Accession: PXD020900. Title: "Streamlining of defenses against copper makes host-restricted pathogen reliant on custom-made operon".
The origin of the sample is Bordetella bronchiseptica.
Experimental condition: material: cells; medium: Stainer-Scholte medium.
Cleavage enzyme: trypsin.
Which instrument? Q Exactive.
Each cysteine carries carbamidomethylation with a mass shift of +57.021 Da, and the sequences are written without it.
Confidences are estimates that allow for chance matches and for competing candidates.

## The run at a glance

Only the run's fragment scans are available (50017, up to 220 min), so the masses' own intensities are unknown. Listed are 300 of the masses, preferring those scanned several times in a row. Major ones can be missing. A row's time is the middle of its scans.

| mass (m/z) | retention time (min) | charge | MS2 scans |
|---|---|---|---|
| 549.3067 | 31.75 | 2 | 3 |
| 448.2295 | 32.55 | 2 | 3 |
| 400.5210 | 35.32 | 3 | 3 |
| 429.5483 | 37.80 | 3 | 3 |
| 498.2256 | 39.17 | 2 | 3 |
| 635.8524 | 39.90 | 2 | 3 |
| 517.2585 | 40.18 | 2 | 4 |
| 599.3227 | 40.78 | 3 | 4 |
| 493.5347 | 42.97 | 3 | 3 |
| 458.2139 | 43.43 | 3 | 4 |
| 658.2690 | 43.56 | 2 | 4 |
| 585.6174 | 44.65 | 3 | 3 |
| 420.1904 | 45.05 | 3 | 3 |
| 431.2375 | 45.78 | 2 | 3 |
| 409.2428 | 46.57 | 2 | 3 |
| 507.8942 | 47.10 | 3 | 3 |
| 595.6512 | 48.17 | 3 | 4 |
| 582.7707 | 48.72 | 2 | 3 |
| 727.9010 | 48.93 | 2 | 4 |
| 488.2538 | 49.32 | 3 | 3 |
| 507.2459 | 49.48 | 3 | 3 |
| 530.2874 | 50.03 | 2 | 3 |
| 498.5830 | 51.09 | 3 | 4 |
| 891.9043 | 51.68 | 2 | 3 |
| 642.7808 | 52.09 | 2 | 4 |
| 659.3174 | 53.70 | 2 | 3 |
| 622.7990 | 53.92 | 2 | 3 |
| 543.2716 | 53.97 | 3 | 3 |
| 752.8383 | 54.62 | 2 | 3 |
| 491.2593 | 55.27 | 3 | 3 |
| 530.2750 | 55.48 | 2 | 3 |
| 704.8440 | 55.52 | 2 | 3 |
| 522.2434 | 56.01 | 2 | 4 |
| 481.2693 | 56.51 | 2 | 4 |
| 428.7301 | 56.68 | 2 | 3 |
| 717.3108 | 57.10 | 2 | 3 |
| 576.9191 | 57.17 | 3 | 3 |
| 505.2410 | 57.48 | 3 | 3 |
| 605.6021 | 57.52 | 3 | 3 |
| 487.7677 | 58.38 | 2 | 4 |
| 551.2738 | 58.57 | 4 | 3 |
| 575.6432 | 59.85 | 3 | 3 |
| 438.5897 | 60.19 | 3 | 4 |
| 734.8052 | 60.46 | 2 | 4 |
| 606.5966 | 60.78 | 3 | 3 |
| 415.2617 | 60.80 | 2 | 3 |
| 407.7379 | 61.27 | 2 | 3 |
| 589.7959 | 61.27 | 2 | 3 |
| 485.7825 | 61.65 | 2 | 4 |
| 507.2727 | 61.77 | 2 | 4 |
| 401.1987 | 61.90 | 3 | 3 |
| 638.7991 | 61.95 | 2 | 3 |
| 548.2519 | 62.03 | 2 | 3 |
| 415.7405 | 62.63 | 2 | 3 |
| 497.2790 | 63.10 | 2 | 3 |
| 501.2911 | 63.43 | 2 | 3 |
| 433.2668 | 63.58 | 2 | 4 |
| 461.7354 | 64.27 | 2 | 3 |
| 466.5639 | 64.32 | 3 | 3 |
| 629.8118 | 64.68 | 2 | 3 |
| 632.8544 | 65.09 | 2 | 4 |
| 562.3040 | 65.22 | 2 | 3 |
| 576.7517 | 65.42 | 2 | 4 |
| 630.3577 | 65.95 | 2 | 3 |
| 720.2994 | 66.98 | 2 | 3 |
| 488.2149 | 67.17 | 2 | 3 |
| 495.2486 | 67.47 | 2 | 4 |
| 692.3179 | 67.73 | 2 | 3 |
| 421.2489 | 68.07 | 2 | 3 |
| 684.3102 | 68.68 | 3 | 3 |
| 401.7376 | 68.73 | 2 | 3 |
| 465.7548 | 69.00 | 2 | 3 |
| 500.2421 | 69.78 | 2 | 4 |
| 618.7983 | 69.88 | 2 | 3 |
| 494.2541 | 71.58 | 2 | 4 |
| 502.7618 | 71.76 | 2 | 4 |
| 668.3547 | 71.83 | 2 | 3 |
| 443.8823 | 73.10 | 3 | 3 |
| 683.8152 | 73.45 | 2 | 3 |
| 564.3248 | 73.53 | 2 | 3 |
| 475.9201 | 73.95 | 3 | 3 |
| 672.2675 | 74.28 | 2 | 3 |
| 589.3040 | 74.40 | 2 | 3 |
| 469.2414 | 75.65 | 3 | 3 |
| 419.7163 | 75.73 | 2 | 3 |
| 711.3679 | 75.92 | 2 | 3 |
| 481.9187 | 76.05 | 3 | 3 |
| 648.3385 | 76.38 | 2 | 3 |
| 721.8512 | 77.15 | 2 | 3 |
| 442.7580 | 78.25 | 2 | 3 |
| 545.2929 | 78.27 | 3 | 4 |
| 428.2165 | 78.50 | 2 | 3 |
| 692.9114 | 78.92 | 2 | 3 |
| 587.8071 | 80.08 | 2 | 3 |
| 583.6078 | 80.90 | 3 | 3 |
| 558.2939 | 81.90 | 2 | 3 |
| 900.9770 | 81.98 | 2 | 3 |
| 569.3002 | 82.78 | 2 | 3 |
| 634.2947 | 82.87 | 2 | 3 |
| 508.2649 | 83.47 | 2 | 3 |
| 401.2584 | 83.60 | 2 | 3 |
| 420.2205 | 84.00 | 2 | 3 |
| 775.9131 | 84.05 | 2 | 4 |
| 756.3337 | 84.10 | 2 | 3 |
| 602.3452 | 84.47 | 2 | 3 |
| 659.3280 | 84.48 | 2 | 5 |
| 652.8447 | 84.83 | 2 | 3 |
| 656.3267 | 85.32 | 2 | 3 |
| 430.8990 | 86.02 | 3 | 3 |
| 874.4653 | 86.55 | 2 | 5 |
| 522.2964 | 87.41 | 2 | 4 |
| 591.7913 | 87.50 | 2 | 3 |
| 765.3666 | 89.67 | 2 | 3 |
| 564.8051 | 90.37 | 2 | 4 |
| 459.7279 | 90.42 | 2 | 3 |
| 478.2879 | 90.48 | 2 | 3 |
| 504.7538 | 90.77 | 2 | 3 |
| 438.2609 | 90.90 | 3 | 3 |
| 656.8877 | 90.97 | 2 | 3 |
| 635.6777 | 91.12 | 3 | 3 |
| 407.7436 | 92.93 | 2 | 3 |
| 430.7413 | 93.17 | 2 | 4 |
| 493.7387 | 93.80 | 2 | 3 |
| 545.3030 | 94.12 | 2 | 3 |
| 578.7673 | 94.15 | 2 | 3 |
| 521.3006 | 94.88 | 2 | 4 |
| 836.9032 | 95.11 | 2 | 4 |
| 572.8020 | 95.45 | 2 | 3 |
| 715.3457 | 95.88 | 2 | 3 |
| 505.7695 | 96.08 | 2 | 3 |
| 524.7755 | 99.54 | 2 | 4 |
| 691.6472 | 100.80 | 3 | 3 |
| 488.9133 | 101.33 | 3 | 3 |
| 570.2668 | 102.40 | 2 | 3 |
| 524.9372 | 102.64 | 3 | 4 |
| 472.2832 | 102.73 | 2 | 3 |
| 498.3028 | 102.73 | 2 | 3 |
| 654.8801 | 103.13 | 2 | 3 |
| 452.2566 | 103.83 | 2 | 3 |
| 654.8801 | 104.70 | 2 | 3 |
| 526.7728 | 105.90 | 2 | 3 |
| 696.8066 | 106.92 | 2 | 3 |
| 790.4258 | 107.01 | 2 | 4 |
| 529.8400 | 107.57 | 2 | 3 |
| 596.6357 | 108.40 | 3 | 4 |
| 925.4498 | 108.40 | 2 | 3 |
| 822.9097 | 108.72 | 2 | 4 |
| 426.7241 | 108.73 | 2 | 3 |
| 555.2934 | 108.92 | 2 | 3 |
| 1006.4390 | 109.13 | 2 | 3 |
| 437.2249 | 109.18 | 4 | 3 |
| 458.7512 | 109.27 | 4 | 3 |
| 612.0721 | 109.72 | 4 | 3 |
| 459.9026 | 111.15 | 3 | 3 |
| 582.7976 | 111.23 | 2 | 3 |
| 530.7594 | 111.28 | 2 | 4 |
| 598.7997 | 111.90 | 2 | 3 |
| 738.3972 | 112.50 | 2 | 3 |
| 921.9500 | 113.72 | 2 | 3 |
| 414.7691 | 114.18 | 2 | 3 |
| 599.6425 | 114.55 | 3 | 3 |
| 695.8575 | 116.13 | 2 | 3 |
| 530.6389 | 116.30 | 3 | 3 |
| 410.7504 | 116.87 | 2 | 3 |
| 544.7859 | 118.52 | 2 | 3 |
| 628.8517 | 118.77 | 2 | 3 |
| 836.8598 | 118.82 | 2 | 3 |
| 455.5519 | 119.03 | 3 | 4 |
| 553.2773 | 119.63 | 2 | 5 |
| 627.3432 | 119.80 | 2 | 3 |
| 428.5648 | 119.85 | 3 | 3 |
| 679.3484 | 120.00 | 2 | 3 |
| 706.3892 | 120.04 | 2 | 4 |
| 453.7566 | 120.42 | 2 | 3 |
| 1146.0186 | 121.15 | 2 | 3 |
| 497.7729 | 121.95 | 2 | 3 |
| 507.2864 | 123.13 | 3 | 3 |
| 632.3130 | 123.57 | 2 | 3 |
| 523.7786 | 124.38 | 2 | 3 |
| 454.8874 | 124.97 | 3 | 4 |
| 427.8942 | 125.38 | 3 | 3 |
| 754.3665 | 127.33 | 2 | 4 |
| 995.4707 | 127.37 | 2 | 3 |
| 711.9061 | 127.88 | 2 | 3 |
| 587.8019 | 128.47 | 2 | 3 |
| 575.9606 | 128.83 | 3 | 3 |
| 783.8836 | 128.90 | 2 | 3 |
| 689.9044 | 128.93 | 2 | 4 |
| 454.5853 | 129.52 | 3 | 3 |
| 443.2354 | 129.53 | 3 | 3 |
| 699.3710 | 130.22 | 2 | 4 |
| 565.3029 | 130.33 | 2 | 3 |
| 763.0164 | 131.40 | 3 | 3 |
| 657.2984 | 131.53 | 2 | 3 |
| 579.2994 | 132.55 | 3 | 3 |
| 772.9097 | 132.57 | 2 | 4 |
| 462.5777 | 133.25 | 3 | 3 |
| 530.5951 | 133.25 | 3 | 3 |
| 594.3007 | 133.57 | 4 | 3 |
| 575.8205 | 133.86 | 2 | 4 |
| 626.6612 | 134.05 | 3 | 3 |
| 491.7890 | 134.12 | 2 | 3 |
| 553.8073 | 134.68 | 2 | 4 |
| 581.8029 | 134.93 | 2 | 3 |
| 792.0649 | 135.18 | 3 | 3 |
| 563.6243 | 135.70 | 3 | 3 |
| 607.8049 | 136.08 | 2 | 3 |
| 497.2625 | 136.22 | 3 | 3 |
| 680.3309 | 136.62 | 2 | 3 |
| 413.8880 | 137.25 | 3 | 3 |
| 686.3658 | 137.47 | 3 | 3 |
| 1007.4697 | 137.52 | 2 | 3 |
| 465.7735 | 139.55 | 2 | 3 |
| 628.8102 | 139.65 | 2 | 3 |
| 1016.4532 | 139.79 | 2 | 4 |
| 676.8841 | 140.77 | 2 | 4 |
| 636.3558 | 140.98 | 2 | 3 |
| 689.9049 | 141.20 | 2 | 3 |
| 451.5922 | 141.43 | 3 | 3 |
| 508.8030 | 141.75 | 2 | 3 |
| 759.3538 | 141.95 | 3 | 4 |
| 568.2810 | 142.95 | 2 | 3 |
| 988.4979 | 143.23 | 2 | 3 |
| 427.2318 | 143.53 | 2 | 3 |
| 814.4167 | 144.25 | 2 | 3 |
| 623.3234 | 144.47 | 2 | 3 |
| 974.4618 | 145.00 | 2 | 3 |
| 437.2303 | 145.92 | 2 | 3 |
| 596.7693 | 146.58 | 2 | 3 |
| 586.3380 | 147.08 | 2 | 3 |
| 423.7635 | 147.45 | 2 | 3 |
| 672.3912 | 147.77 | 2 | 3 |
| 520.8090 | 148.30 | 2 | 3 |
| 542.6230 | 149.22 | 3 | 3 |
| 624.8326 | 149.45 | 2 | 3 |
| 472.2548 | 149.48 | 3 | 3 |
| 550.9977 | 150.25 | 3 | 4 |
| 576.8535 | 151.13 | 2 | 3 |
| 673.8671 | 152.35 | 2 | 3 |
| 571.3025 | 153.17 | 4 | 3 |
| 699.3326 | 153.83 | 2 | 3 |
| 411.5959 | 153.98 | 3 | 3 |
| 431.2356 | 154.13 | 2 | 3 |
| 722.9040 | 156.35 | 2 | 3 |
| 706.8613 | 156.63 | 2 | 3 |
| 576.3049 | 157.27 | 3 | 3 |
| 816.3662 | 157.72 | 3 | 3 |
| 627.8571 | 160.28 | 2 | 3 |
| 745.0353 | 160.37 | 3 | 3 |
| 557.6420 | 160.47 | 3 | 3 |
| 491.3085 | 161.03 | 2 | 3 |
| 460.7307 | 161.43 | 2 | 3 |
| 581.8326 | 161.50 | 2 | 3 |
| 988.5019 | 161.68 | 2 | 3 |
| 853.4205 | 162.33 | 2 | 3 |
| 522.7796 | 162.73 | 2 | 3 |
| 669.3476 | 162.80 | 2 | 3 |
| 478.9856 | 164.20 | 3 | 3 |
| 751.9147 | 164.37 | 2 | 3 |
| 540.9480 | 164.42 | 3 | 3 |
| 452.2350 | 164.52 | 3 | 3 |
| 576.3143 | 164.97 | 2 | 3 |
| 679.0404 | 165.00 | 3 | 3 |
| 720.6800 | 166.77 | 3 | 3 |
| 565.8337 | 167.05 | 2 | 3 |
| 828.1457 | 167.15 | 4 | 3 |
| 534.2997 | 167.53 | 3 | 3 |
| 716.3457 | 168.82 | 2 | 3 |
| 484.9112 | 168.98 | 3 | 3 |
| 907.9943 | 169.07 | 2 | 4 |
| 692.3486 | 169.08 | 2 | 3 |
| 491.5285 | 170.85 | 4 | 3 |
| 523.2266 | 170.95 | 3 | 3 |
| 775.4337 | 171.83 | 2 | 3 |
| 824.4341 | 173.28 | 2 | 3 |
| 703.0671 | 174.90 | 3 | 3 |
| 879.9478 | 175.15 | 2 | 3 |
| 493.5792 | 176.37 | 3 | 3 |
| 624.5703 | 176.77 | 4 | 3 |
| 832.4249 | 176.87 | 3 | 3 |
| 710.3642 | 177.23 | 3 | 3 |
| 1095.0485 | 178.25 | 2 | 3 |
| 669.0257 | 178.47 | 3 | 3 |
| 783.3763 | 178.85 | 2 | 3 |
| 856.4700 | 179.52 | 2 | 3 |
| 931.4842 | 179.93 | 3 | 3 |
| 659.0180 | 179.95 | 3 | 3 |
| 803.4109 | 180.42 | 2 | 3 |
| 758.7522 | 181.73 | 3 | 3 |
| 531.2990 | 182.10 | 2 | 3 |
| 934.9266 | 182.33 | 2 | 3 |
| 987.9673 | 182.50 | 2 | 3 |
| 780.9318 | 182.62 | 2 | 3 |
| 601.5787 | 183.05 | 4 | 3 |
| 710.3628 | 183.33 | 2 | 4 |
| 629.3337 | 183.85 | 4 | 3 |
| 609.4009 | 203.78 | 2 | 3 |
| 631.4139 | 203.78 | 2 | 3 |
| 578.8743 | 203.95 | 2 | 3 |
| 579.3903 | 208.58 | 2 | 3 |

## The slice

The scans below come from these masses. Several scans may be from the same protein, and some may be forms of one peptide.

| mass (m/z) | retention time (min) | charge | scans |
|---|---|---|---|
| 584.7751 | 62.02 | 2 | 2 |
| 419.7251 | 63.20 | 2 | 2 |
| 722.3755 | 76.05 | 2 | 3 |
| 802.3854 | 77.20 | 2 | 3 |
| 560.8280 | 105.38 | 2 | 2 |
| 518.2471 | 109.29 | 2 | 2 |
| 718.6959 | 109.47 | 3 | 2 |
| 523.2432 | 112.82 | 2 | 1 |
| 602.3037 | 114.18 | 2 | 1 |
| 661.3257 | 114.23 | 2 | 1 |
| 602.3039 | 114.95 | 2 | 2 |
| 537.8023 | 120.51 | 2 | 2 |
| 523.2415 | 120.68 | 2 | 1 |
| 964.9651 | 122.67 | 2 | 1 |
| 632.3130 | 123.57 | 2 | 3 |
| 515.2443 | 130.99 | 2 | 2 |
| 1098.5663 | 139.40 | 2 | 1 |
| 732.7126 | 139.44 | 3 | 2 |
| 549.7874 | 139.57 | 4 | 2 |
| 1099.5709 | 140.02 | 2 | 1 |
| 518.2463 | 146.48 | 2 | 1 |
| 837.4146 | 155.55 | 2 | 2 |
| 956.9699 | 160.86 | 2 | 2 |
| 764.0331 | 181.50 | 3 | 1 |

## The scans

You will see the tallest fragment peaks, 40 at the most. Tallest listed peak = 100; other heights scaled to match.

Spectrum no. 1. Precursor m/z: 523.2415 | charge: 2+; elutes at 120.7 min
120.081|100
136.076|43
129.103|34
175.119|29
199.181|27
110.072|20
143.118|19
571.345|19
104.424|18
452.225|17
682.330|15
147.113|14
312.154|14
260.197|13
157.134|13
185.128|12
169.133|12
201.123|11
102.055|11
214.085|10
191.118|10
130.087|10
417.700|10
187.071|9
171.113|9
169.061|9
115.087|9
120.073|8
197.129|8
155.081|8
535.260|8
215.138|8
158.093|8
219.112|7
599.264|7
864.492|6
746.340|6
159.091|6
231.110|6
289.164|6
Sequence: EGIFM(ox)YGGR (99%)
Assigned peaks: y1 = 175.12, y3 = 289.16, y4 = 452.23, y5 = 599.26, y6 = 746.34, b2 = 187.07, y1-NH3 = 158.09, y5-CH4SO = 535.26, y6-CH4SO = 682.33, b2-H2O = 169.06, a1 = 102.06, int GI-CO = 143.12, int GI = 171.11, F immonium = 120.08, Y immonium = 136.08

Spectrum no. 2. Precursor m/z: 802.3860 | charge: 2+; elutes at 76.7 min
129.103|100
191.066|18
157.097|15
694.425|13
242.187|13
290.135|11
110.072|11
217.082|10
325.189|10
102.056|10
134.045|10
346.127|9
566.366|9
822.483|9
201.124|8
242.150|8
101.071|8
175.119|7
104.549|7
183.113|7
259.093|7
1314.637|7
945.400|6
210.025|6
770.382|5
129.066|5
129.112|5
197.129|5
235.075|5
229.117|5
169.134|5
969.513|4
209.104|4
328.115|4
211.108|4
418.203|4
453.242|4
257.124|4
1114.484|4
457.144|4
Sequence: GAIKPVQQM(ox)SEEVGD (99%)
Assigned peaks: y1 = 134.05, y2 = 191.07, y3 = 290.14, b2 = 129.07, b3 = 242.15, b6 = 566.37, b7 = 694.43, b8 = 822.48, b9 = 969.51, b12 = 1314.64, a2 = 101.07, precursor-CH4SO++ = 770.38, int PVQ = 325.19, int SEE-H2O = 328.12, int SEE = 346.13, E immonium = 102.06

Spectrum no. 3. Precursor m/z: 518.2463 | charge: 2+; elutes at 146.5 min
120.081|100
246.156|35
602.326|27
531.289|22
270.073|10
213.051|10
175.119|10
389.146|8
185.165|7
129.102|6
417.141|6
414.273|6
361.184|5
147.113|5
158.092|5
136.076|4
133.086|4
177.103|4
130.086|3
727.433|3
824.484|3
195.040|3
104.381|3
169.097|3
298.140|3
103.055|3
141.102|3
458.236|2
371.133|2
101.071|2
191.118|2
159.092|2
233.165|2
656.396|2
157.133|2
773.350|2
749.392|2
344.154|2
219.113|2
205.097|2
Sequence: DNGFAGLDAR (99%)
Assigned peaks: y1 = 175.12, y2 = 246.16, y3 = 361.18, y5 = 531.29, y6 = 602.33, y7 = 749.39, y1-NH3 = 158.09, y3-NH3 = 344.15, b2-NH3 = 213.05, b3-NH3 = 270.07, b4-NH3 = 417.14, int GF-CO = 177.10, int FA-CO = 191.12, int GF = 205.10, int FA = 219.11, F immonium = 120.08
Further peaks fit a co-eluting peptide: VIPAELPGIK [z=2] - y1 = 147.11, y4 = 414.27, y6 = 656.40, y7 = 727.43, y8 = 824.48

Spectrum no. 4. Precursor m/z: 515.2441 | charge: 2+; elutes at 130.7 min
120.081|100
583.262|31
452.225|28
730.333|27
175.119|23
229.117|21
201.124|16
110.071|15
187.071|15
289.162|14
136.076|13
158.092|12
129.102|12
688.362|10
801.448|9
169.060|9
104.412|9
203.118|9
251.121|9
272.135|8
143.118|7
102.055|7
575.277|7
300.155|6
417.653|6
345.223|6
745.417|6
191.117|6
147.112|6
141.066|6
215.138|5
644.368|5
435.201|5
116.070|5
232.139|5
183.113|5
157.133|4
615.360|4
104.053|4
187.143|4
Compared with scan 1, the neutral mass is about 15.99 Da lighter. Recurring here: that scan's b2, y1, y3 and y4. Moved by the same mass: that scan's y5 to 583.26, y6 to 730.33.
Sequence: EGIFMYGGR (99%)
Assigned peaks: y1 = 175.12, y2 = 232.14, y3 = 289.16, y4 = 452.23, y5 = 583.26, y6 = 730.33, b2 = 187.07, b3 = 300.16, y1-NH3 = 158.09, y3-NH3 = 272.14, y4-NH3 = 435.20, b2-H2O = 169.06, a1 = 102.06, M immonium = 104.05, F immonium = 120.08, Y immonium = 136.08

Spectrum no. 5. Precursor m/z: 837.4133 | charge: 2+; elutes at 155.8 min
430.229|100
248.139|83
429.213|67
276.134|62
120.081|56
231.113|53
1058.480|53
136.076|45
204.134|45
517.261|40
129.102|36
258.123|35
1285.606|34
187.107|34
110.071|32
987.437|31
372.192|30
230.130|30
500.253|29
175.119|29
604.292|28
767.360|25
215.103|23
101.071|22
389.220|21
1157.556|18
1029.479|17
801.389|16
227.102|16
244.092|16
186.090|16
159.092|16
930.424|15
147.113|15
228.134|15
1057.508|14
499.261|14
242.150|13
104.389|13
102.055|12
Sequence: QFIGAVAGYYSSPEGK (99%)
Assigned peaks: y1 = 147.11, y2 = 204.13, y4 = 430.23, y5 = 517.26, y6 = 604.29, y7 = 767.36, y8 = 930.42, y9 = 987.44, y10 = 1058.48, y13 = 1285.61, b2 = 276.13, b3 = 389.22, b11 = 1157.56, y1-H2O = 129.10, y2-NH3 = 187.11, b2-H2O = 258.12, b3-NH3 = 372.19, b4-NH3 = 429.21, b5-H2O = 499.26, b5-NH3 = 500.25, a1 = 101.07, a2 = 248.14, int PE = 227.10, int GAV = 228.13, int IGA = 242.15, E immonium = 102.06, F immonium = 120.08, Y immonium = 136.08

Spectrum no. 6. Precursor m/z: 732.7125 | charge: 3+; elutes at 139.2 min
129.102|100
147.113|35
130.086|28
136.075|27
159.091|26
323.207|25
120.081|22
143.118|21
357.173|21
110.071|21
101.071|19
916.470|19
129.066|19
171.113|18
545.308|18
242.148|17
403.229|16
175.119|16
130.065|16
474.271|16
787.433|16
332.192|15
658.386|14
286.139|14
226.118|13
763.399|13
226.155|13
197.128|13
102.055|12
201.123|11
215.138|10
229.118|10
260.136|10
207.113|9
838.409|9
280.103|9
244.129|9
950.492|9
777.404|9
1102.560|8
Sequence: AGLDADKPPKTWEELAAAGQK (99%)
Assigned peaks: y1 = 147.11, y3 = 332.19, y4 = 403.23, y5 = 474.27, y6 = 545.31, y7 = 658.39, y8 = 787.43, y9 = 916.47, y10 = 1102.56, y14++ = 763.40, b2 = 129.07, b3 = 242.15, b4 = 357.17, y1-H2O = 129.10, y1-NH3 = 130.09, a2 = 101.07, int GL-CO = 143.12, int GL = 171.11, int LD-CO = 201.12, int KP = 226.16, int LD = 229.12, int DK = 244.13, int GLD = 286.14, int KPP = 323.21, E immonium = 102.06, W immonium = 159.09

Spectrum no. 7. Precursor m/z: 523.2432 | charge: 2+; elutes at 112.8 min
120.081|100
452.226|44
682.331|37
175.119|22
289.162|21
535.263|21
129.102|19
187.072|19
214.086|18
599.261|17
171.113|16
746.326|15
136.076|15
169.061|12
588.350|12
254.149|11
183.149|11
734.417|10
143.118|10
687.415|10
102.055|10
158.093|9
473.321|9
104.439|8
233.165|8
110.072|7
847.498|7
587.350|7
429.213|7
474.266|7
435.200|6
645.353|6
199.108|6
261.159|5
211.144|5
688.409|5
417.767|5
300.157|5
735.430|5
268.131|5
The same precursor as scan 1, but 8 min earlier. The peaks in common include scan 1's b2, y1, y3, y4, y5 and y6.
Sequence: EGIFM(ox)YGGR (99%)
Assigned peaks: y1 = 175.12, y3 = 289.16, y4 = 452.23, y5 = 599.26, y6 = 746.33, b2 = 187.07, b3 = 300.16, y1-NH3 = 158.09, y4-NH3 = 435.20, y5-CH4SO = 535.26, y6-CH4SO = 682.33, b2-H2O = 169.06, b4-H2O = 429.21, a1 = 102.06, int GI-CO = 143.12, int GI = 171.11, int IF-CO = 233.17, int IF = 261.16, F immonium = 120.08, Y immonium = 136.08

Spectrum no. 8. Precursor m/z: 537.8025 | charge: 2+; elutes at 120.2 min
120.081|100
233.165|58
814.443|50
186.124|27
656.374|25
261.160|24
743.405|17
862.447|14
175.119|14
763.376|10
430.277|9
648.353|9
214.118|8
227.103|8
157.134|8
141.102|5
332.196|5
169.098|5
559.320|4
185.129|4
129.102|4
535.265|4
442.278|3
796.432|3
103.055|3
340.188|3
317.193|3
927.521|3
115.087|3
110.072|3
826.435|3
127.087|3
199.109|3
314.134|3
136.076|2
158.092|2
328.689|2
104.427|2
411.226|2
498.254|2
Sequence: FLASPEIAAR (99%)
Assigned peaks: y1 = 175.12, y3 = 317.19, y4 = 430.28, y5 = 559.32, y6 = 656.37, y6++ = 328.69, y7 = 743.41, y8 = 814.44, y9 = 927.52, b2 = 261.16, b3 = 332.20, y1-NH3 = 158.09, y8-H2O = 796.43, a2 = 233.17, int LA-CO = 157.13, int LA = 185.13, int PE-CO = 199.11, int PE = 227.10, int SPE = 314.13, int PEI = 340.19, int PEIA = 411.23, F immonium = 120.08

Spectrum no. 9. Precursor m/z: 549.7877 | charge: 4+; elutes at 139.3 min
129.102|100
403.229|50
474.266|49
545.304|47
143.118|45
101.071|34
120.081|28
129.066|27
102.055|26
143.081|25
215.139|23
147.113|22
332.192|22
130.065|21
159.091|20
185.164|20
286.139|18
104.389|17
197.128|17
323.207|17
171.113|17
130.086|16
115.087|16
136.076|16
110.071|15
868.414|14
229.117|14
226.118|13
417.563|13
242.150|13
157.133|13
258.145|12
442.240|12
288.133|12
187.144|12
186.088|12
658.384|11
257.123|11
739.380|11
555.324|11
The same neutral mass as scan 6, at another charge and at about the same time. Recurring here: that scan's b2, b3, y1, y3, y4, y5, y6 and y7.
Sequence: AGLDADKPPKTWEELAAAGQK (90%)
Assigned peaks: y1 = 147.11, y3 = 332.19, y4 = 403.23, y5 = 474.27, y6 = 545.30, y7 = 658.38, b2 = 129.07, b3 = 242.15, y1-H2O = 129.10, y1-NH3 = 130.09, y2-NH3 = 258.15, a2 = 101.07, int AGQ = 257.12, int GLD = 286.14, int KPP = 323.21, int PPKTWE = 739.38, E immonium = 102.06, W immonium = 159.09

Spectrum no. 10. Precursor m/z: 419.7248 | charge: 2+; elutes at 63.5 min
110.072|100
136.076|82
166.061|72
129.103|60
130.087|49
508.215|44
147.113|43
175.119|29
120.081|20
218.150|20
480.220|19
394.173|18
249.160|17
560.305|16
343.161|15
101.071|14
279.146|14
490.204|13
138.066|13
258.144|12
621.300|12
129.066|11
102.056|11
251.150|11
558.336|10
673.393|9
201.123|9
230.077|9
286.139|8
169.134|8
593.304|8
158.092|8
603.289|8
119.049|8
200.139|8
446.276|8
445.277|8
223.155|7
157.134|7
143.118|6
Sequence: (fo)-HLDNLAK (90%)
Assigned peaks: y1 = 147.11, y2 = 218.15, y4 = 445.28, y5 = 560.31, y6 = 673.39, b1 = 166.06, b2 = 279.15, b3 = 394.17, b4 = 508.22, b5 = 621.30, y1-H2O = 129.10, y1-NH3 = 130.09, y2-H2O = 200.14, y2-NH3 = 201.12, b4-H2O = 490.20, b5-H2O = 603.29, a1 = 138.07, a2 = 251.15, a4 = 480.22, a5 = 593.30, int DN = 230.08, int LDN = 343.16, H immonium = 110.07

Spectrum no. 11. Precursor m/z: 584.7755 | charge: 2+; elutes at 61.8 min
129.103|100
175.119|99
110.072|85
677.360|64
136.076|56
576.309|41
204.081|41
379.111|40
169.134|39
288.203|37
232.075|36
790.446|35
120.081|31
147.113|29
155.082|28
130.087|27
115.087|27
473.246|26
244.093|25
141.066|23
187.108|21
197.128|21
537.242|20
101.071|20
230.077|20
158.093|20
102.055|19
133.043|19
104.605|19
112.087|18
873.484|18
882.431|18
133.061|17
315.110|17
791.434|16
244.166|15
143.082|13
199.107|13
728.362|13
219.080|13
Sequence: CAM(ox)ITGSSGLR (99%)
Assigned peaks: y1 = 175.12, y2 = 288.20, y6 = 576.31, y7 = 677.36, y8 = 790.45, b2 = 232.08, b3 = 379.11, y1-NH3 = 158.09, y9-CH4SO = 873.48, b3-CH4SO = 315.11, a1 = 133.04, a2 = 204.08, R-NH3 immonium = 112.09

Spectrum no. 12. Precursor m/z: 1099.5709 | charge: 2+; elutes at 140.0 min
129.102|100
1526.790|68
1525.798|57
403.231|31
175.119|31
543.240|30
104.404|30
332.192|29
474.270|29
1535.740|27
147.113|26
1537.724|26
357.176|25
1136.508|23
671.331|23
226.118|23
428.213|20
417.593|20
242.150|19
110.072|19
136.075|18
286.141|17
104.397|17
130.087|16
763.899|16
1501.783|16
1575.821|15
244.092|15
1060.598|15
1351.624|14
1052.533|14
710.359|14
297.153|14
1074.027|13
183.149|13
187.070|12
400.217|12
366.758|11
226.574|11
Sequence: AGLDADKPPKTWEELAAAGQK via the M+2 peak (90%)
Assigned peaks: y1 = 147.11, y3 = 332.19, y4 = 403.23, y5 = 474.27, y14 = 1525.80, b3 = 242.15, b4 = 357.18, b5 = 428.21, b6 = 543.24, b7 = 671.33, y1-H2O = 129.10, y1-NH3 = 130.09, a5 = 400.22, int GLD = 286.14, y14 isotope = 1526.79

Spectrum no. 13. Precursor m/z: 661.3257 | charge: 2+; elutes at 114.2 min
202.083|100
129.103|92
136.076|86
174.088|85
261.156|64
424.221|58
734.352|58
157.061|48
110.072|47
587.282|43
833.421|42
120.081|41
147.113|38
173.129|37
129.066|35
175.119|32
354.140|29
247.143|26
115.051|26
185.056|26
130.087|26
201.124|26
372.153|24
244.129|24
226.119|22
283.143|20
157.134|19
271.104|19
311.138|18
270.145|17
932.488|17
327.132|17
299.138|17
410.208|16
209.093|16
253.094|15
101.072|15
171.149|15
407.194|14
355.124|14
Sequence: NSSTVVFYYNK (99%)
Assigned peaks: y1 = 147.11, y2 = 261.16, y3 = 424.22, y4 = 587.28, y5 = 734.35, y6 = 833.42, y7 = 932.49, b2 = 202.08, y1-H2O = 129.10, y1-NH3 = 130.09, y2-NH3 = 244.13, y3-NH3 = 407.19, b2-NH3 = 185.06, b3-H2O = 271.10, b4-H2O = 372.15, a2 = 174.09, int TV-CO = 173.13, int TV = 201.12, int VF = 247.14, int FY-CO = 283.14, int YY-CO = 299.14, int FY = 311.14, int YY = 327.13, int VFY = 410.21, F immonium = 120.08, Y immonium = 136.08

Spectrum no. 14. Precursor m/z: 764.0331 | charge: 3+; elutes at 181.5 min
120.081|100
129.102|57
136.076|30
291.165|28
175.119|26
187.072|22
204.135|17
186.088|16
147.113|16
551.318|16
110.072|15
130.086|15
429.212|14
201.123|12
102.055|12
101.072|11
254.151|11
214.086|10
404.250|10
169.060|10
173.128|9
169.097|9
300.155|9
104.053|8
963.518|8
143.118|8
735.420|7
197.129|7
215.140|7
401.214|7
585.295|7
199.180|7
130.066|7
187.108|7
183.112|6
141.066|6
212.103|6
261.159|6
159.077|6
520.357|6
Sequence: EGIFM(ox)YGGRGDEPNSLFISGK (90%)
Assigned peaks: y1 = 147.11, y2 = 204.14, y3 = 291.17, y4 = 404.25, y5 = 551.32, b2 = 187.07, b3 = 300.16, y1-H2O = 129.10, y1-NH3 = 130.09, y2-NH3 = 187.11, b2-H2O = 169.06, b4-H2O = 429.21, a1 = 102.06, a2 = 159.08, int SL-CO = 173.13, int SL-H2O = 183.11, int SL = 201.12, int PN = 212.10, int IF = 261.16, M immonium = 104.05, F immonium = 120.08, Y immonium = 136.08

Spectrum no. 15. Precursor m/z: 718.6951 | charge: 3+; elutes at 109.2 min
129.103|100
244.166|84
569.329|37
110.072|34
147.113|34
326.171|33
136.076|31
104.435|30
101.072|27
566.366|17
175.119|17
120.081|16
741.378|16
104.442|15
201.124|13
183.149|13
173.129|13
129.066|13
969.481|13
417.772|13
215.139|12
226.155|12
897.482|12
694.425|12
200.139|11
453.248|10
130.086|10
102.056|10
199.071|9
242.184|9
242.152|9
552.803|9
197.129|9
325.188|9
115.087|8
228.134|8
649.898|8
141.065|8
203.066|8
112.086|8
Compared with scan 2, the neutral mass is about 550.31 Da heavier. Recurring here: that scan's b2, b3, b6 and b7. Moved by the same mass: that scan's y2 to 741.38 (y7 here).
Sequence: GAIKPVQQM(ox)SEEVGDPIDPK (90%)
Assigned peaks: y1 = 147.11, y2 = 244.17, y5 = 569.33, y7 = 741.38, y9 = 969.48, b2 = 129.07, b3 = 242.15, b6 = 566.37, b7 = 694.43, y1-H2O = 129.10, y1-NH3 = 130.09, y2-H2O = 226.16, a2 = 101.07, int PVQ = 325.19, int DPI = 326.17, int PVQQ = 453.25, E immonium = 102.06

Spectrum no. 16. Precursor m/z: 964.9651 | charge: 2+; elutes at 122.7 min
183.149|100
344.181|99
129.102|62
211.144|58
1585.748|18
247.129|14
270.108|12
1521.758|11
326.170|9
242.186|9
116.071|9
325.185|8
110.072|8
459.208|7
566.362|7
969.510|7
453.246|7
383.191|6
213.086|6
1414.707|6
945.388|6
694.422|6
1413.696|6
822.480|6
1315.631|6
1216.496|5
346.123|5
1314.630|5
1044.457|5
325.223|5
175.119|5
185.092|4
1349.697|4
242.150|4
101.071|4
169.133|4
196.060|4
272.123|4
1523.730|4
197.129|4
Compared with scan 15, this peptide measures about 225.15 Da lighter. Shared peaks include that scan's b3, b6 and b7. Shifted by that mass: that scan's y5 to 344.18 (y3 here).
Sequence: GAIKPVQQM(ox)SEEVGDPID (99%)
Assigned peaks: y2 = 247.13, y3 = 344.18, y4 = 459.21, b3 = 242.15, b6 = 566.36, b7 = 694.42, b8 = 822.48, b9 = 969.51, b12 = 1314.63, b13 = 1413.70, b15 = 1585.75, y3-H2O = 326.17, b13-CH4SO = 1349.70, b15-CH4SO = 1521.76, a2 = 101.07, int GDP = 270.11, int VGD = 272.12, int PVQ = 325.19, int KPV = 325.22, int SEE = 346.12, int GDPI = 383.19, int PVQQ = 453.25, b12 isotope = 1315.63, b13 isotope = 1414.71

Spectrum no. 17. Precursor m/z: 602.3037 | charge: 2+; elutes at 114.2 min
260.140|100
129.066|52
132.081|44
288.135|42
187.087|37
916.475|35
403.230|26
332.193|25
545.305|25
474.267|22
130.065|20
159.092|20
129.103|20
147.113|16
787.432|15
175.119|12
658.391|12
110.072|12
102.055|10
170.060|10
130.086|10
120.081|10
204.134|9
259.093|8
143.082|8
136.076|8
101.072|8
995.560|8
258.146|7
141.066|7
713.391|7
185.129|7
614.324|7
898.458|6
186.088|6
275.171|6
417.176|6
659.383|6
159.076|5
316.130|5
Relative to scan 6, the neutral mass is about 992.52 Da lighter. The peaks in common include that scan's y1, y3, y4, y5, y6, y7, y8 and y9.
Sequence: TWEELAAAGQK (99%)
Assigned peaks: y1 = 147.11, y2 = 275.17, y3 = 332.19, y4 = 403.23, y5 = 474.27, y6 = 545.31, y7 = 658.39, y8 = 787.43, y9 = 916.48, b2 = 288.14, b3 = 417.18, y1-H2O = 129.10, y1-NH3 = 130.09, y2-NH3 = 258.15, y9-H2O = 898.46, a2 = 260.14, int AG = 129.07, int AA = 143.08, int LA = 185.13, int GQ = 186.09, int EE = 259.09, int WE = 316.13, Q immonium = 101.07, E immonium = 102.06, W immonium = 159.09

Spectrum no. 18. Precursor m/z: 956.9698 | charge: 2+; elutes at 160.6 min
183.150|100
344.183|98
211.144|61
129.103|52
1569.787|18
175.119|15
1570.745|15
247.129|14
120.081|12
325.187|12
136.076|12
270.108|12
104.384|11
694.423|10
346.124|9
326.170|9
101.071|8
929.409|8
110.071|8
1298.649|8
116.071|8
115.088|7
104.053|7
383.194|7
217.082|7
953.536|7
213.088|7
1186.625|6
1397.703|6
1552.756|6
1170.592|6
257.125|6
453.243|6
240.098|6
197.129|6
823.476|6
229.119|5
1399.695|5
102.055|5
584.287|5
Against scan 16, this peptide measures about 15.99 Da lighter. Recurring here: scan 16's b7, y2 and y3. Moved by the same mass: scan 16's b9 to 953.54, b12 to 1298.65, b13 to 1397.70, b15 to 1569.79.
Sequence: GAIKPVQQMSEEVGDPID (90%)
Assigned peaks: y2 = 247.13, y3 = 344.18, b7 = 694.42, b9 = 953.54, b12 = 1298.65, b13 = 1397.70, b15 = 1569.79, y2-H2O = 229.12, y3-H2O = 326.17, b15-NH3 = 1552.76, a2 = 101.07, int GDP = 270.11, int PVQ = 325.19, int SEE = 346.12, int GDPI = 383.19, int PVQQM = 584.29, E immonium = 102.06, M immonium = 104.05

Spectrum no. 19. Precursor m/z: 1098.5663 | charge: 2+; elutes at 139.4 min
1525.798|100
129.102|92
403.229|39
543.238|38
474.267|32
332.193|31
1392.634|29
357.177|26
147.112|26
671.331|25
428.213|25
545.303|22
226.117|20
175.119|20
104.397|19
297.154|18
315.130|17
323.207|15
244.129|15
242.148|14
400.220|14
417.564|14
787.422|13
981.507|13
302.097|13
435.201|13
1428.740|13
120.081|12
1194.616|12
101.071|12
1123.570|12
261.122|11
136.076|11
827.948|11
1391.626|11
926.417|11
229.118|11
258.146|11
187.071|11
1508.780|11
The same neutral mass as scan 6, at another charge and at about the same time. Recurring here: scan 6's b3, b4, y1, y3, y4, y5, y6 and y8.
Sequence: AGLDADKPPKTWEELAAAGQK (99%)
Assigned peaks: y1 = 147.11, y3 = 332.19, y4 = 403.23, y5 = 474.27, y6 = 545.30, y8 = 787.42, y13 = 1428.74, y14 = 1525.80, b3 = 242.15, b4 = 357.18, b5 = 428.21, b6 = 543.24, b7 = 671.33, y1-H2O = 129.10, y2-NH3 = 258.15, y14-NH3 = 1508.78, a2 = 101.07, a5 = 400.22, int DA = 187.07, int LD = 229.12, int DK = 244.13, int DAD = 302.10, int KPP = 323.21

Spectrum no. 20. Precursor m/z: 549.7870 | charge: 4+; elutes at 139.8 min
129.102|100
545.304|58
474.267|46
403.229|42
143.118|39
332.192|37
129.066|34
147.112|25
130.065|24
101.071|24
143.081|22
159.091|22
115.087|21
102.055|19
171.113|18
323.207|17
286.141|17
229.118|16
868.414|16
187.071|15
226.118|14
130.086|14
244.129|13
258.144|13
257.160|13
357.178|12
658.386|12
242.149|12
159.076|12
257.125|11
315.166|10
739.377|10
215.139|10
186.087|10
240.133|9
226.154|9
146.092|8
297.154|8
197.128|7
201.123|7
Same neutral mass as scan 19, at another charge and at about the same time. Recurring here: that scan's b3, b4, y1, y3, y4, y5 and y6.
Sequence: AGLDADKPPKTWEELAAAGQK (90%)
Assigned peaks: y1 = 147.11, y3 = 332.19, y4 = 403.23, y5 = 474.27, y6 = 545.30, y7 = 658.39, b2 = 129.07, b3 = 242.15, b4 = 357.18, y1-H2O = 129.10, y1-NH3 = 130.09, y2-H2O = 257.16, y2-NH3 = 258.14, y3-NH3 = 315.17, a2 = 101.07, int AA-CO = 115.09, int AA = 143.08, int GL-CO = 143.12, int DA-CO = 159.08, int GL = 171.11, int GQ = 186.09, int DA = 187.07, int LD-CO = 201.12, int KP = 226.15, int LD = 229.12, int DK = 244.13, int AGQ = 257.13, int GLD = 286.14, int KPP = 323.21, int PPKTWE = 739.38, E immonium = 102.06, W immonium = 159.09

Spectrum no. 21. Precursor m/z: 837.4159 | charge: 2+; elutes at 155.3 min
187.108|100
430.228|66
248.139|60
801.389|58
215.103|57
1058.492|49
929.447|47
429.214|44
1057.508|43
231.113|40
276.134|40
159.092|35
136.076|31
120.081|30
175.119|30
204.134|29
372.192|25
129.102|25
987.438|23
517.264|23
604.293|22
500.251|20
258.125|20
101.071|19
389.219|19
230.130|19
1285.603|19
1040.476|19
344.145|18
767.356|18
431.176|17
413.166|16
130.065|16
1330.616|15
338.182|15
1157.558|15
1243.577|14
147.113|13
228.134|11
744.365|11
The same precursor as scan 5. The peaks in common include that scan's y1, y2, y4, y5, y6, y7, y9 and y13.
Sequence: QFIGAVAGYYSSPEGK (99%)
Assigned peaks: y1 = 147.11, y2 = 204.13, y4 = 430.23, y5 = 517.26, y6 = 604.29, y7 = 767.36, y9 = 987.44, y13 = 1285.60, b2 = 276.13, b3 = 389.22, b11 = 1157.56, y1-H2O = 129.10, y2-NH3 = 187.11, y10-H2O = 1040.48, b2-H2O = 258.13, b3-NH3 = 372.19, b4-NH3 = 429.21, b5-NH3 = 500.25, a1 = 101.07, a2 = 248.14, int GAV = 228.13, F immonium = 120.08, Y immonium = 136.08
Further peaks fit a co-eluting peptide: DVESWQQGGTTFYR [z=2] - y1 = 175.12, b2 = 215.10, y2 = 338.18, b3 = 344.15, b4 = 431.18, y6 = 744.37, y7 = 801.39, y8 = 929.45, y9 = 1057.51, y10 = 1243.58, y11 = 1330.62

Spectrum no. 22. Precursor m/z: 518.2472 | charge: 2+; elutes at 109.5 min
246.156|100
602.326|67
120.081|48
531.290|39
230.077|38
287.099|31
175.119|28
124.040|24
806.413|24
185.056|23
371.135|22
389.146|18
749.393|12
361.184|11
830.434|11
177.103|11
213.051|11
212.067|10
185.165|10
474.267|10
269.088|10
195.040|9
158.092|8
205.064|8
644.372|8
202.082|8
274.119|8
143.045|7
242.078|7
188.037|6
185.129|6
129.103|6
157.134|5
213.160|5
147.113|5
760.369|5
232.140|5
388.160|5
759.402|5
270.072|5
The same precursor as scan 3, but 37 min earlier. The peaks in common include scan 3's y1, y2, y3, y5, y6 and y7.
Sequence: DNGFAGLDAR (99%)
Assigned peaks: y1 = 175.12, y2 = 246.16, y3 = 361.18, y4 = 474.27, y5 = 531.29, y6 = 602.33, y7 = 749.39, y8 = 806.41, b2 = 230.08, b3 = 287.10, y1-NH3 = 158.09, b2-H2O = 212.07, b2-NH3 = 213.05, b3-H2O = 269.09, b3-NH3 = 270.07, a2 = 202.08, F immonium = 120.08

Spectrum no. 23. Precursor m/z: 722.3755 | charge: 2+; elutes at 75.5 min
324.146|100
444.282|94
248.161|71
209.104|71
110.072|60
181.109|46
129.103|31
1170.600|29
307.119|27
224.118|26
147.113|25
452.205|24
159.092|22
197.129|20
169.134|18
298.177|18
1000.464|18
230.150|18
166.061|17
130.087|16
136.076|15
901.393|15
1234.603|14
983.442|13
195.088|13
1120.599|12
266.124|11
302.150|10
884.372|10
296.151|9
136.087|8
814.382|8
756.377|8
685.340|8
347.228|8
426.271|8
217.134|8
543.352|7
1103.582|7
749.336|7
Sequence: WHQQTGYVPVTK (99%)
Assigned peaks: y1 = 147.11, y2 = 248.16, y3 = 347.23, y4 = 444.28, y5 = 543.35, y10 = 1120.60, b2 = 324.15, b3 = 452.21, b7 = 901.39, b8 = 1000.46, y1-H2O = 129.10, y1-NH3 = 130.09, y2-H2O = 230.15, y4-H2O = 426.27, y10-NH3 = 1103.58, b7-NH3 = 884.37, b8-NH3 = 983.44, a2 = 296.15, int VP-CO = 169.13, int VP = 197.13, int HQ = 266.12, int PVT = 298.18, H immonium = 110.07, Y immonium = 136.08, W immonium = 159.09

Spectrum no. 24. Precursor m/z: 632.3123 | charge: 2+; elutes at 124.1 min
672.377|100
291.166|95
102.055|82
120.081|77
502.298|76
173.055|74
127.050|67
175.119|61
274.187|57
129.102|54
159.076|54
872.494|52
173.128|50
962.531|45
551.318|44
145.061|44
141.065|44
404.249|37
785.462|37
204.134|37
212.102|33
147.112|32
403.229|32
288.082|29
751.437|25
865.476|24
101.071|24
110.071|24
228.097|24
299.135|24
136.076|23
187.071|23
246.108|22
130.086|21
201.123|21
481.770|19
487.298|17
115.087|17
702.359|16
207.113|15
Compared with scan 14, this peptide measures about 1026.47 Da lighter. Shared peaks include that scan's y1, y2, y3, y4 and y5.
Sequence: GDEPNSLFISGK (99%)
Assigned peaks: y1 = 147.11, y2 = 204.13, y3 = 291.17, y4 = 404.25, y5 = 551.32, y7 = 751.44, y8 = 865.48, y9 = 962.53, y9++ = 481.77, b2 = 173.06, y1-H2O = 129.10, y1-NH3 = 130.09, a2 = 145.06, int PNS = 299.14, E immonium = 102.06, F immonium = 120.08

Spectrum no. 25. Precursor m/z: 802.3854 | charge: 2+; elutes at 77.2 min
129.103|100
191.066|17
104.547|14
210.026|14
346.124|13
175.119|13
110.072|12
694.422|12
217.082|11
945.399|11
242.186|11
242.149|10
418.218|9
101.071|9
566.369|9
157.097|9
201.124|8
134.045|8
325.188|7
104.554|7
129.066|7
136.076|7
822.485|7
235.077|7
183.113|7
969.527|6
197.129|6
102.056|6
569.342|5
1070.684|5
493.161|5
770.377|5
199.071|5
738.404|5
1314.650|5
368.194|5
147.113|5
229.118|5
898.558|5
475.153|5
Same precursor as scan 2. Shared peaks include scan 2's b3, b6, b7, b8, b9, b12, y1 and y2.
Sequence: GAIKPVQQM(ox)SEEVGD (99%)
Assigned peaks: y1 = 134.05, y2 = 191.07, b2 = 129.07, b3 = 242.15, b6 = 566.37, b7 = 694.42, b8 = 822.49, b9 = 969.53, b12 = 1314.65, a2 = 101.07, int PVQ = 325.19, int SEE = 346.12, int M(ox)SEE = 493.16, E immonium = 102.06

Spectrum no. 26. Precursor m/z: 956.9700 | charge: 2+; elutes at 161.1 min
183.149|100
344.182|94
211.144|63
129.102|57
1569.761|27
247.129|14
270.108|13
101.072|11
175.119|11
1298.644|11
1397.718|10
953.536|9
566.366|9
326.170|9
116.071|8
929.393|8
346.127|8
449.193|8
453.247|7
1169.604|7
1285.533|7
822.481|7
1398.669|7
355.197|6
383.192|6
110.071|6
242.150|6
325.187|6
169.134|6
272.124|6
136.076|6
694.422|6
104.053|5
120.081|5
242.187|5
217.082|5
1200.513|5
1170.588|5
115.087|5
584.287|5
The same precursor as scan 18. The peaks in common include that scan's b7, b9, b12, b13, b15, y2 and y3.
Sequence: GAIKPVQQMSEEVGDPID (99%)
Assigned peaks: y2 = 247.13, y3 = 344.18, b3 = 242.15, b6 = 566.37, b7 = 694.42, b8 = 822.48, b9 = 953.54, b11 = 1169.60, b12 = 1298.64, b13 = 1397.72, b15 = 1569.76, y3-H2O = 326.17, a2 = 101.07, int GDP = 270.11, int VGD = 272.12, int PVQ = 325.19, int SEE = 346.13, int GDPI = 383.19, int PVQQ = 453.25, int PVQQM = 584.29, M immonium = 104.05

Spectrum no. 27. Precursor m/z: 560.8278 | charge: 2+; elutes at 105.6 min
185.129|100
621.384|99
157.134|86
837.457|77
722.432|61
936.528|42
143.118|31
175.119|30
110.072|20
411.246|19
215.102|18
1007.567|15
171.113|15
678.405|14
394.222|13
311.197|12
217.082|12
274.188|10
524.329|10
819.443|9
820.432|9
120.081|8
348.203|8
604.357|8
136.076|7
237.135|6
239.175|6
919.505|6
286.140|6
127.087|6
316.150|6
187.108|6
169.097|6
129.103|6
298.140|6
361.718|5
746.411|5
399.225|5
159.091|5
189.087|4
Sequence: LAVDTPLHVR (99%)
Assigned peaks: y1 = 175.12, y2 = 274.19, y3 = 411.25, y4 = 524.33, y5 = 621.38, y5++ = 311.20, y6 = 722.43, y6++ = 361.72, y7 = 837.46, y8 = 936.53, y9 = 1007.57, b2 = 185.13, b4 = 399.23, y3-NH3 = 394.22, y5-NH3 = 604.36, y7-H2O = 819.44, y7-NH3 = 820.43, y8-NH3 = 919.51, a2 = 157.13, int AV-CO = 143.12, int AV = 171.11, int VD-CO = 187.11, int DT-CO = 189.09, int VD = 215.10, int DT = 217.08, int HV = 237.14, int AVD = 286.14, int VDT-H2O = 298.14, int VDT = 316.15, int PLH = 348.20, H immonium = 110.07

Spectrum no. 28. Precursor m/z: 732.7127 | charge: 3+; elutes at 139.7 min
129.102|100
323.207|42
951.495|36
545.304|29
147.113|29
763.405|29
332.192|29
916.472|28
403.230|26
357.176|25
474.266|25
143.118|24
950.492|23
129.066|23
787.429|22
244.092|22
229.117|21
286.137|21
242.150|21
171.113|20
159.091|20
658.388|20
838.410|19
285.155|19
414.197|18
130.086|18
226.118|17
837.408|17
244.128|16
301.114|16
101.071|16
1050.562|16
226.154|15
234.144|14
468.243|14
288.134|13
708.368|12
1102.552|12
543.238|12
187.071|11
The same precursor as scan 6. Shared peaks include that scan's y4, y5, y6, y7, y8, y9, y10 and y14++.
Sequence: AGLDADKPPKTWEELAAAGQK (99%)
Assigned peaks: y1 = 147.11, y3 = 332.19, y4 = 403.23, y5 = 474.27, y6 = 545.30, y7 = 658.39, y8 = 787.43, y9 = 916.47, y10 = 1102.55, y14++ = 763.41, b2 = 129.07, b3 = 242.15, b4 = 357.18, b6 = 543.24, y1-H2O = 129.10, y1-NH3 = 130.09, a2 = 101.07, int GL-CO = 143.12, int GL = 171.11, int DA = 187.07, int KP = 226.15, int LD = 229.12, int DK = 244.13, int GLD = 286.14, int TW = 288.13, int KPP = 323.21, W immonium = 159.09

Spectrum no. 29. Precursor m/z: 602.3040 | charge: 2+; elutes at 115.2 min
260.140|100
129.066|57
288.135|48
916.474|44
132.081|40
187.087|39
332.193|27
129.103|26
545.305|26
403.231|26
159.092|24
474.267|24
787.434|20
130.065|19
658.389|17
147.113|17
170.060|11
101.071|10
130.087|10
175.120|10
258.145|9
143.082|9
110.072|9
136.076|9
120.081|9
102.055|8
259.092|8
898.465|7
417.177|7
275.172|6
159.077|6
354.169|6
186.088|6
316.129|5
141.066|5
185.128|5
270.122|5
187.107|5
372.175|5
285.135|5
The same precursor as scan 17. Recurring here: scan 17's y2, y3, y4, y5, y6, y7, y8 and y9.
Sequence: TWEELAAAGQK (99%)
Assigned peaks: y1 = 147.11, y2 = 275.17, y3 = 332.19, y4 = 403.23, y5 = 474.27, y6 = 545.31, y7 = 658.39, y8 = 787.43, y9 = 916.47, b2 = 288.14, b3 = 417.18, y1-H2O = 129.10, y1-NH3 = 130.09, y2-NH3 = 258.15, y9-H2O = 898.47, b2-H2O = 270.12, a2 = 260.14, int AG = 129.07, int AA = 143.08, int LA = 185.13, int GQ = 186.09, int EE = 259.09, int WE = 316.13, int EEL-H2O = 354.17, int EEL = 372.18, Q immonium = 101.07, E immonium = 102.06, W immonium = 159.09

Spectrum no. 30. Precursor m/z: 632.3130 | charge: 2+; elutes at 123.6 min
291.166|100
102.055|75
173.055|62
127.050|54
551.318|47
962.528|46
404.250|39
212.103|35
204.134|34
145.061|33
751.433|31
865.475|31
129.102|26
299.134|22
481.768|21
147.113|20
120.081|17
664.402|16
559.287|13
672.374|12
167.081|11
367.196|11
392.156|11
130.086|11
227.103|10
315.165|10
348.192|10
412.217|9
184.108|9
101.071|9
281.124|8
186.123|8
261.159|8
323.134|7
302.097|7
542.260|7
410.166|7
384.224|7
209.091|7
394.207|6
Same precursor as scan 24. Shared peaks include scan 24's y2, y3, y4, y5, y7, y8, y9 and y9++.
Sequence: GDEPNSLFISGK (99%)
Assigned peaks: y1 = 147.11, y2 = 204.13, y3 = 291.17, y4 = 404.25, y5 = 551.32, y6 = 664.40, y7 = 751.43, y8 = 865.48, y9 = 962.53, y9++ = 481.77, b2 = 173.06, b3 = 302.10, y1-H2O = 129.10, y1-NH3 = 130.09, y2-H2O = 186.12, a2 = 145.06, int PN-CO = 184.11, int EP-H2O = 209.09, int PN = 212.10, int EP = 227.10, int LF = 261.16, int PNS-H2O = 281.12, int PNS = 299.13, int NSL = 315.17, int SLF = 348.19, int PNSL = 412.22, int PNSLF = 559.29, int PNSLFI = 672.37, E immonium = 102.06, F immonium = 120.08

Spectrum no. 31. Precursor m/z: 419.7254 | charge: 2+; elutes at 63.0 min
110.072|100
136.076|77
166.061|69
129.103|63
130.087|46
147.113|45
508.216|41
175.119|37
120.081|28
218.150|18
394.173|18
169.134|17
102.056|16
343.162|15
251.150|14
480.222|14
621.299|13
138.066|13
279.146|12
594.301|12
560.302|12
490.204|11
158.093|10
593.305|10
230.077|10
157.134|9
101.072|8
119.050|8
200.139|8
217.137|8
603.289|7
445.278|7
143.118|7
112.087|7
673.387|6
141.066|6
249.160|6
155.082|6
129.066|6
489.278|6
The same precursor as scan 10. The peaks in common include scan 10's b3, b4, b5, y1, y2, y4, y5 and y6.
Sequence: (fo)-HLDNLAK (90%)
Assigned peaks: y1 = 147.11, y2 = 218.15, y4 = 445.28, y5 = 560.30, y6 = 673.39, b1 = 166.06, b2 = 279.15, b3 = 394.17, b4 = 508.22, b5 = 621.30, y1-H2O = 129.10, y1-NH3 = 130.09, y2-H2O = 200.14, b4-H2O = 490.20, b5-H2O = 603.29, a1 = 138.07, a2 = 251.15, a4 = 480.22, a5 = 593.31, int DN = 230.08, int LDN = 343.16, H immonium = 110.07

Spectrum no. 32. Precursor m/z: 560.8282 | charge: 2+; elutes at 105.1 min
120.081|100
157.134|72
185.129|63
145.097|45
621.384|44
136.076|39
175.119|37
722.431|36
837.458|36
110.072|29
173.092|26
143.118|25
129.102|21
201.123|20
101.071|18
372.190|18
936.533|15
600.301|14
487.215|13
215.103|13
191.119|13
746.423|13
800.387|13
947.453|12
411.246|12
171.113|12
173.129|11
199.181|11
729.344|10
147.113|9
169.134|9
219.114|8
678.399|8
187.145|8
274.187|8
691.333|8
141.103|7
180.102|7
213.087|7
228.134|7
The same precursor as scan 27. Shared peaks include that scan's b2, y1, y2, y3, y5, y6, y7 and y8.
Sequence: LAVDTPLHVR (99%)
Assigned peaks: y1 = 175.12, y2 = 274.19, y3 = 411.25, y5 = 621.38, y6 = 722.43, y7 = 837.46, y8 = 936.53, b2 = 185.13, a2 = 157.13, H immonium = 110.07

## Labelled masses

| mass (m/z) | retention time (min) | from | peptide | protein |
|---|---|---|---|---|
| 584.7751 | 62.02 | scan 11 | CAM(ox)ITGSSGLR | sn-glycerol-3-phosphate-binding periplasmic protein UgpB (A0ABR4RK66) |
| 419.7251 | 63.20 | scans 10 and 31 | (fo)-HLDNLAK | sn-glycerol-3-phosphate-binding periplasmic protein UgpB (A0ABR4RK66) |
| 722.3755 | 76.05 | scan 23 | WHQQTGYVPVTK | sn-glycerol-3-phosphate-binding periplasmic protein UgpB (A0ABR4RK66) |
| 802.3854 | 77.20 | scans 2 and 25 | GAIKPVQQM(ox)SEEVGD | sn-glycerol-3-phosphate-binding periplasmic protein UgpB (A0ABR4RK66) |
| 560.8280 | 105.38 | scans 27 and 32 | LAVDTPLHVR | sn-glycerol-3-phosphate-binding periplasmic protein UgpB (A0ABR4RK66) |
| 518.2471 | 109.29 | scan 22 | DNGFAGLDAR | sn-glycerol-3-phosphate-binding periplasmic protein UgpB (A0ABR4RK66) |
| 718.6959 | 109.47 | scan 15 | GAIKPVQQM(ox)SEEVGDPIDPK | sn-glycerol-3-phosphate-binding periplasmic protein UgpB (A0ABR4RK66) |
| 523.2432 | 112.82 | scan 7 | EGIFM(ox)YGGR | sn-glycerol-3-phosphate-binding periplasmic protein UgpB (A0ABR4RK66) |
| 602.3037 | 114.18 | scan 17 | TWEELAAAGQK | sn-glycerol-3-phosphate-binding periplasmic protein UgpB (A0ABR4RK66) |
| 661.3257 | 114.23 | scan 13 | NSSTVVFYYNK | sn-glycerol-3-phosphate-binding periplasmic protein UgpB (A0ABR4RK66) |
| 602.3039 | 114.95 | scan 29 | TWEELAAAGQK | sn-glycerol-3-phosphate-binding periplasmic protein UgpB (A0ABR4RK66) |
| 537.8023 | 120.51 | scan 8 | FLASPEIAAR | sn-glycerol-3-phosphate-binding periplasmic protein UgpB (A0ABR4RK66) |
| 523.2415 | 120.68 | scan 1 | EGIFM(ox)YGGR | sn-glycerol-3-phosphate-binding periplasmic protein UgpB (A0ABR4RK66) |
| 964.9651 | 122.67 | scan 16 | GAIKPVQQM(ox)SEEVGDPID | sn-glycerol-3-phosphate-binding periplasmic protein UgpB (A0ABR4RK66) |
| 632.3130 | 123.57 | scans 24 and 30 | GDEPNSLFISGK | sn-glycerol-3-phosphate-binding periplasmic protein UgpB (A0ABR4RK66) |
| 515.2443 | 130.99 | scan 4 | EGIFMYGGR | sn-glycerol-3-phosphate-binding periplasmic protein UgpB (A0ABR4RK66) |
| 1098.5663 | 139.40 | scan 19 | AGLDADKPPKTWEELAAAGQK | sn-glycerol-3-phosphate-binding periplasmic protein UgpB (A0ABR4RK66) |
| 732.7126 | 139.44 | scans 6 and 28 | AGLDADKPPKTWEELAAAGQK | sn-glycerol-3-phosphate-binding periplasmic protein UgpB (A0ABR4RK66) |
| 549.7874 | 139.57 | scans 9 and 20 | AGLDADKPPKTWEELAAAGQK | sn-glycerol-3-phosphate-binding periplasmic protein UgpB (A0ABR4RK66) |
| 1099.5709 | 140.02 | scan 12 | AGLDADKPPKTWEELAAAGQK via the M+2 peak | sn-glycerol-3-phosphate-binding periplasmic protein UgpB (A0ABR4RK66) |
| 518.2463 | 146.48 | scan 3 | DNGFAGLDAR | sn-glycerol-3-phosphate-binding periplasmic protein UgpB (A0ABR4RK66) |
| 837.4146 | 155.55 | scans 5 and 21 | QFIGAVAGYYSSPEGK | sn-glycerol-3-phosphate-binding periplasmic protein UgpB (A0ABR4RK66) |
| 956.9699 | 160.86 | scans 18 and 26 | GAIKPVQQMSEEVGDPID | sn-glycerol-3-phosphate-binding periplasmic protein UgpB (A0ABR4RK66) |
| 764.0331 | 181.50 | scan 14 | EGIFM(ox)YGGRGDEPNSLFISGK | sn-glycerol-3-phosphate-binding periplasmic protein UgpB (A0ABR4RK66) |

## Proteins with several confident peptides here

- Scans 1, 2, 3, 4, 5, 6, 7, 8, 9, 10, 11, 12, 13, 14, 15, 16, 17, 18, 19, 20, 21, 22, 23, 24, 25, 26, 27, 28, 29, 30, 31 and 32: 16 peptides of sn-glycerol-3-phosphate-binding periplasmic protein UgpB (L490_2727, A0ABR4RK66). These scans cover residues 101-136, 143-153, 159-179, 214-240, 244-275 and 331-352 of its 437 residues.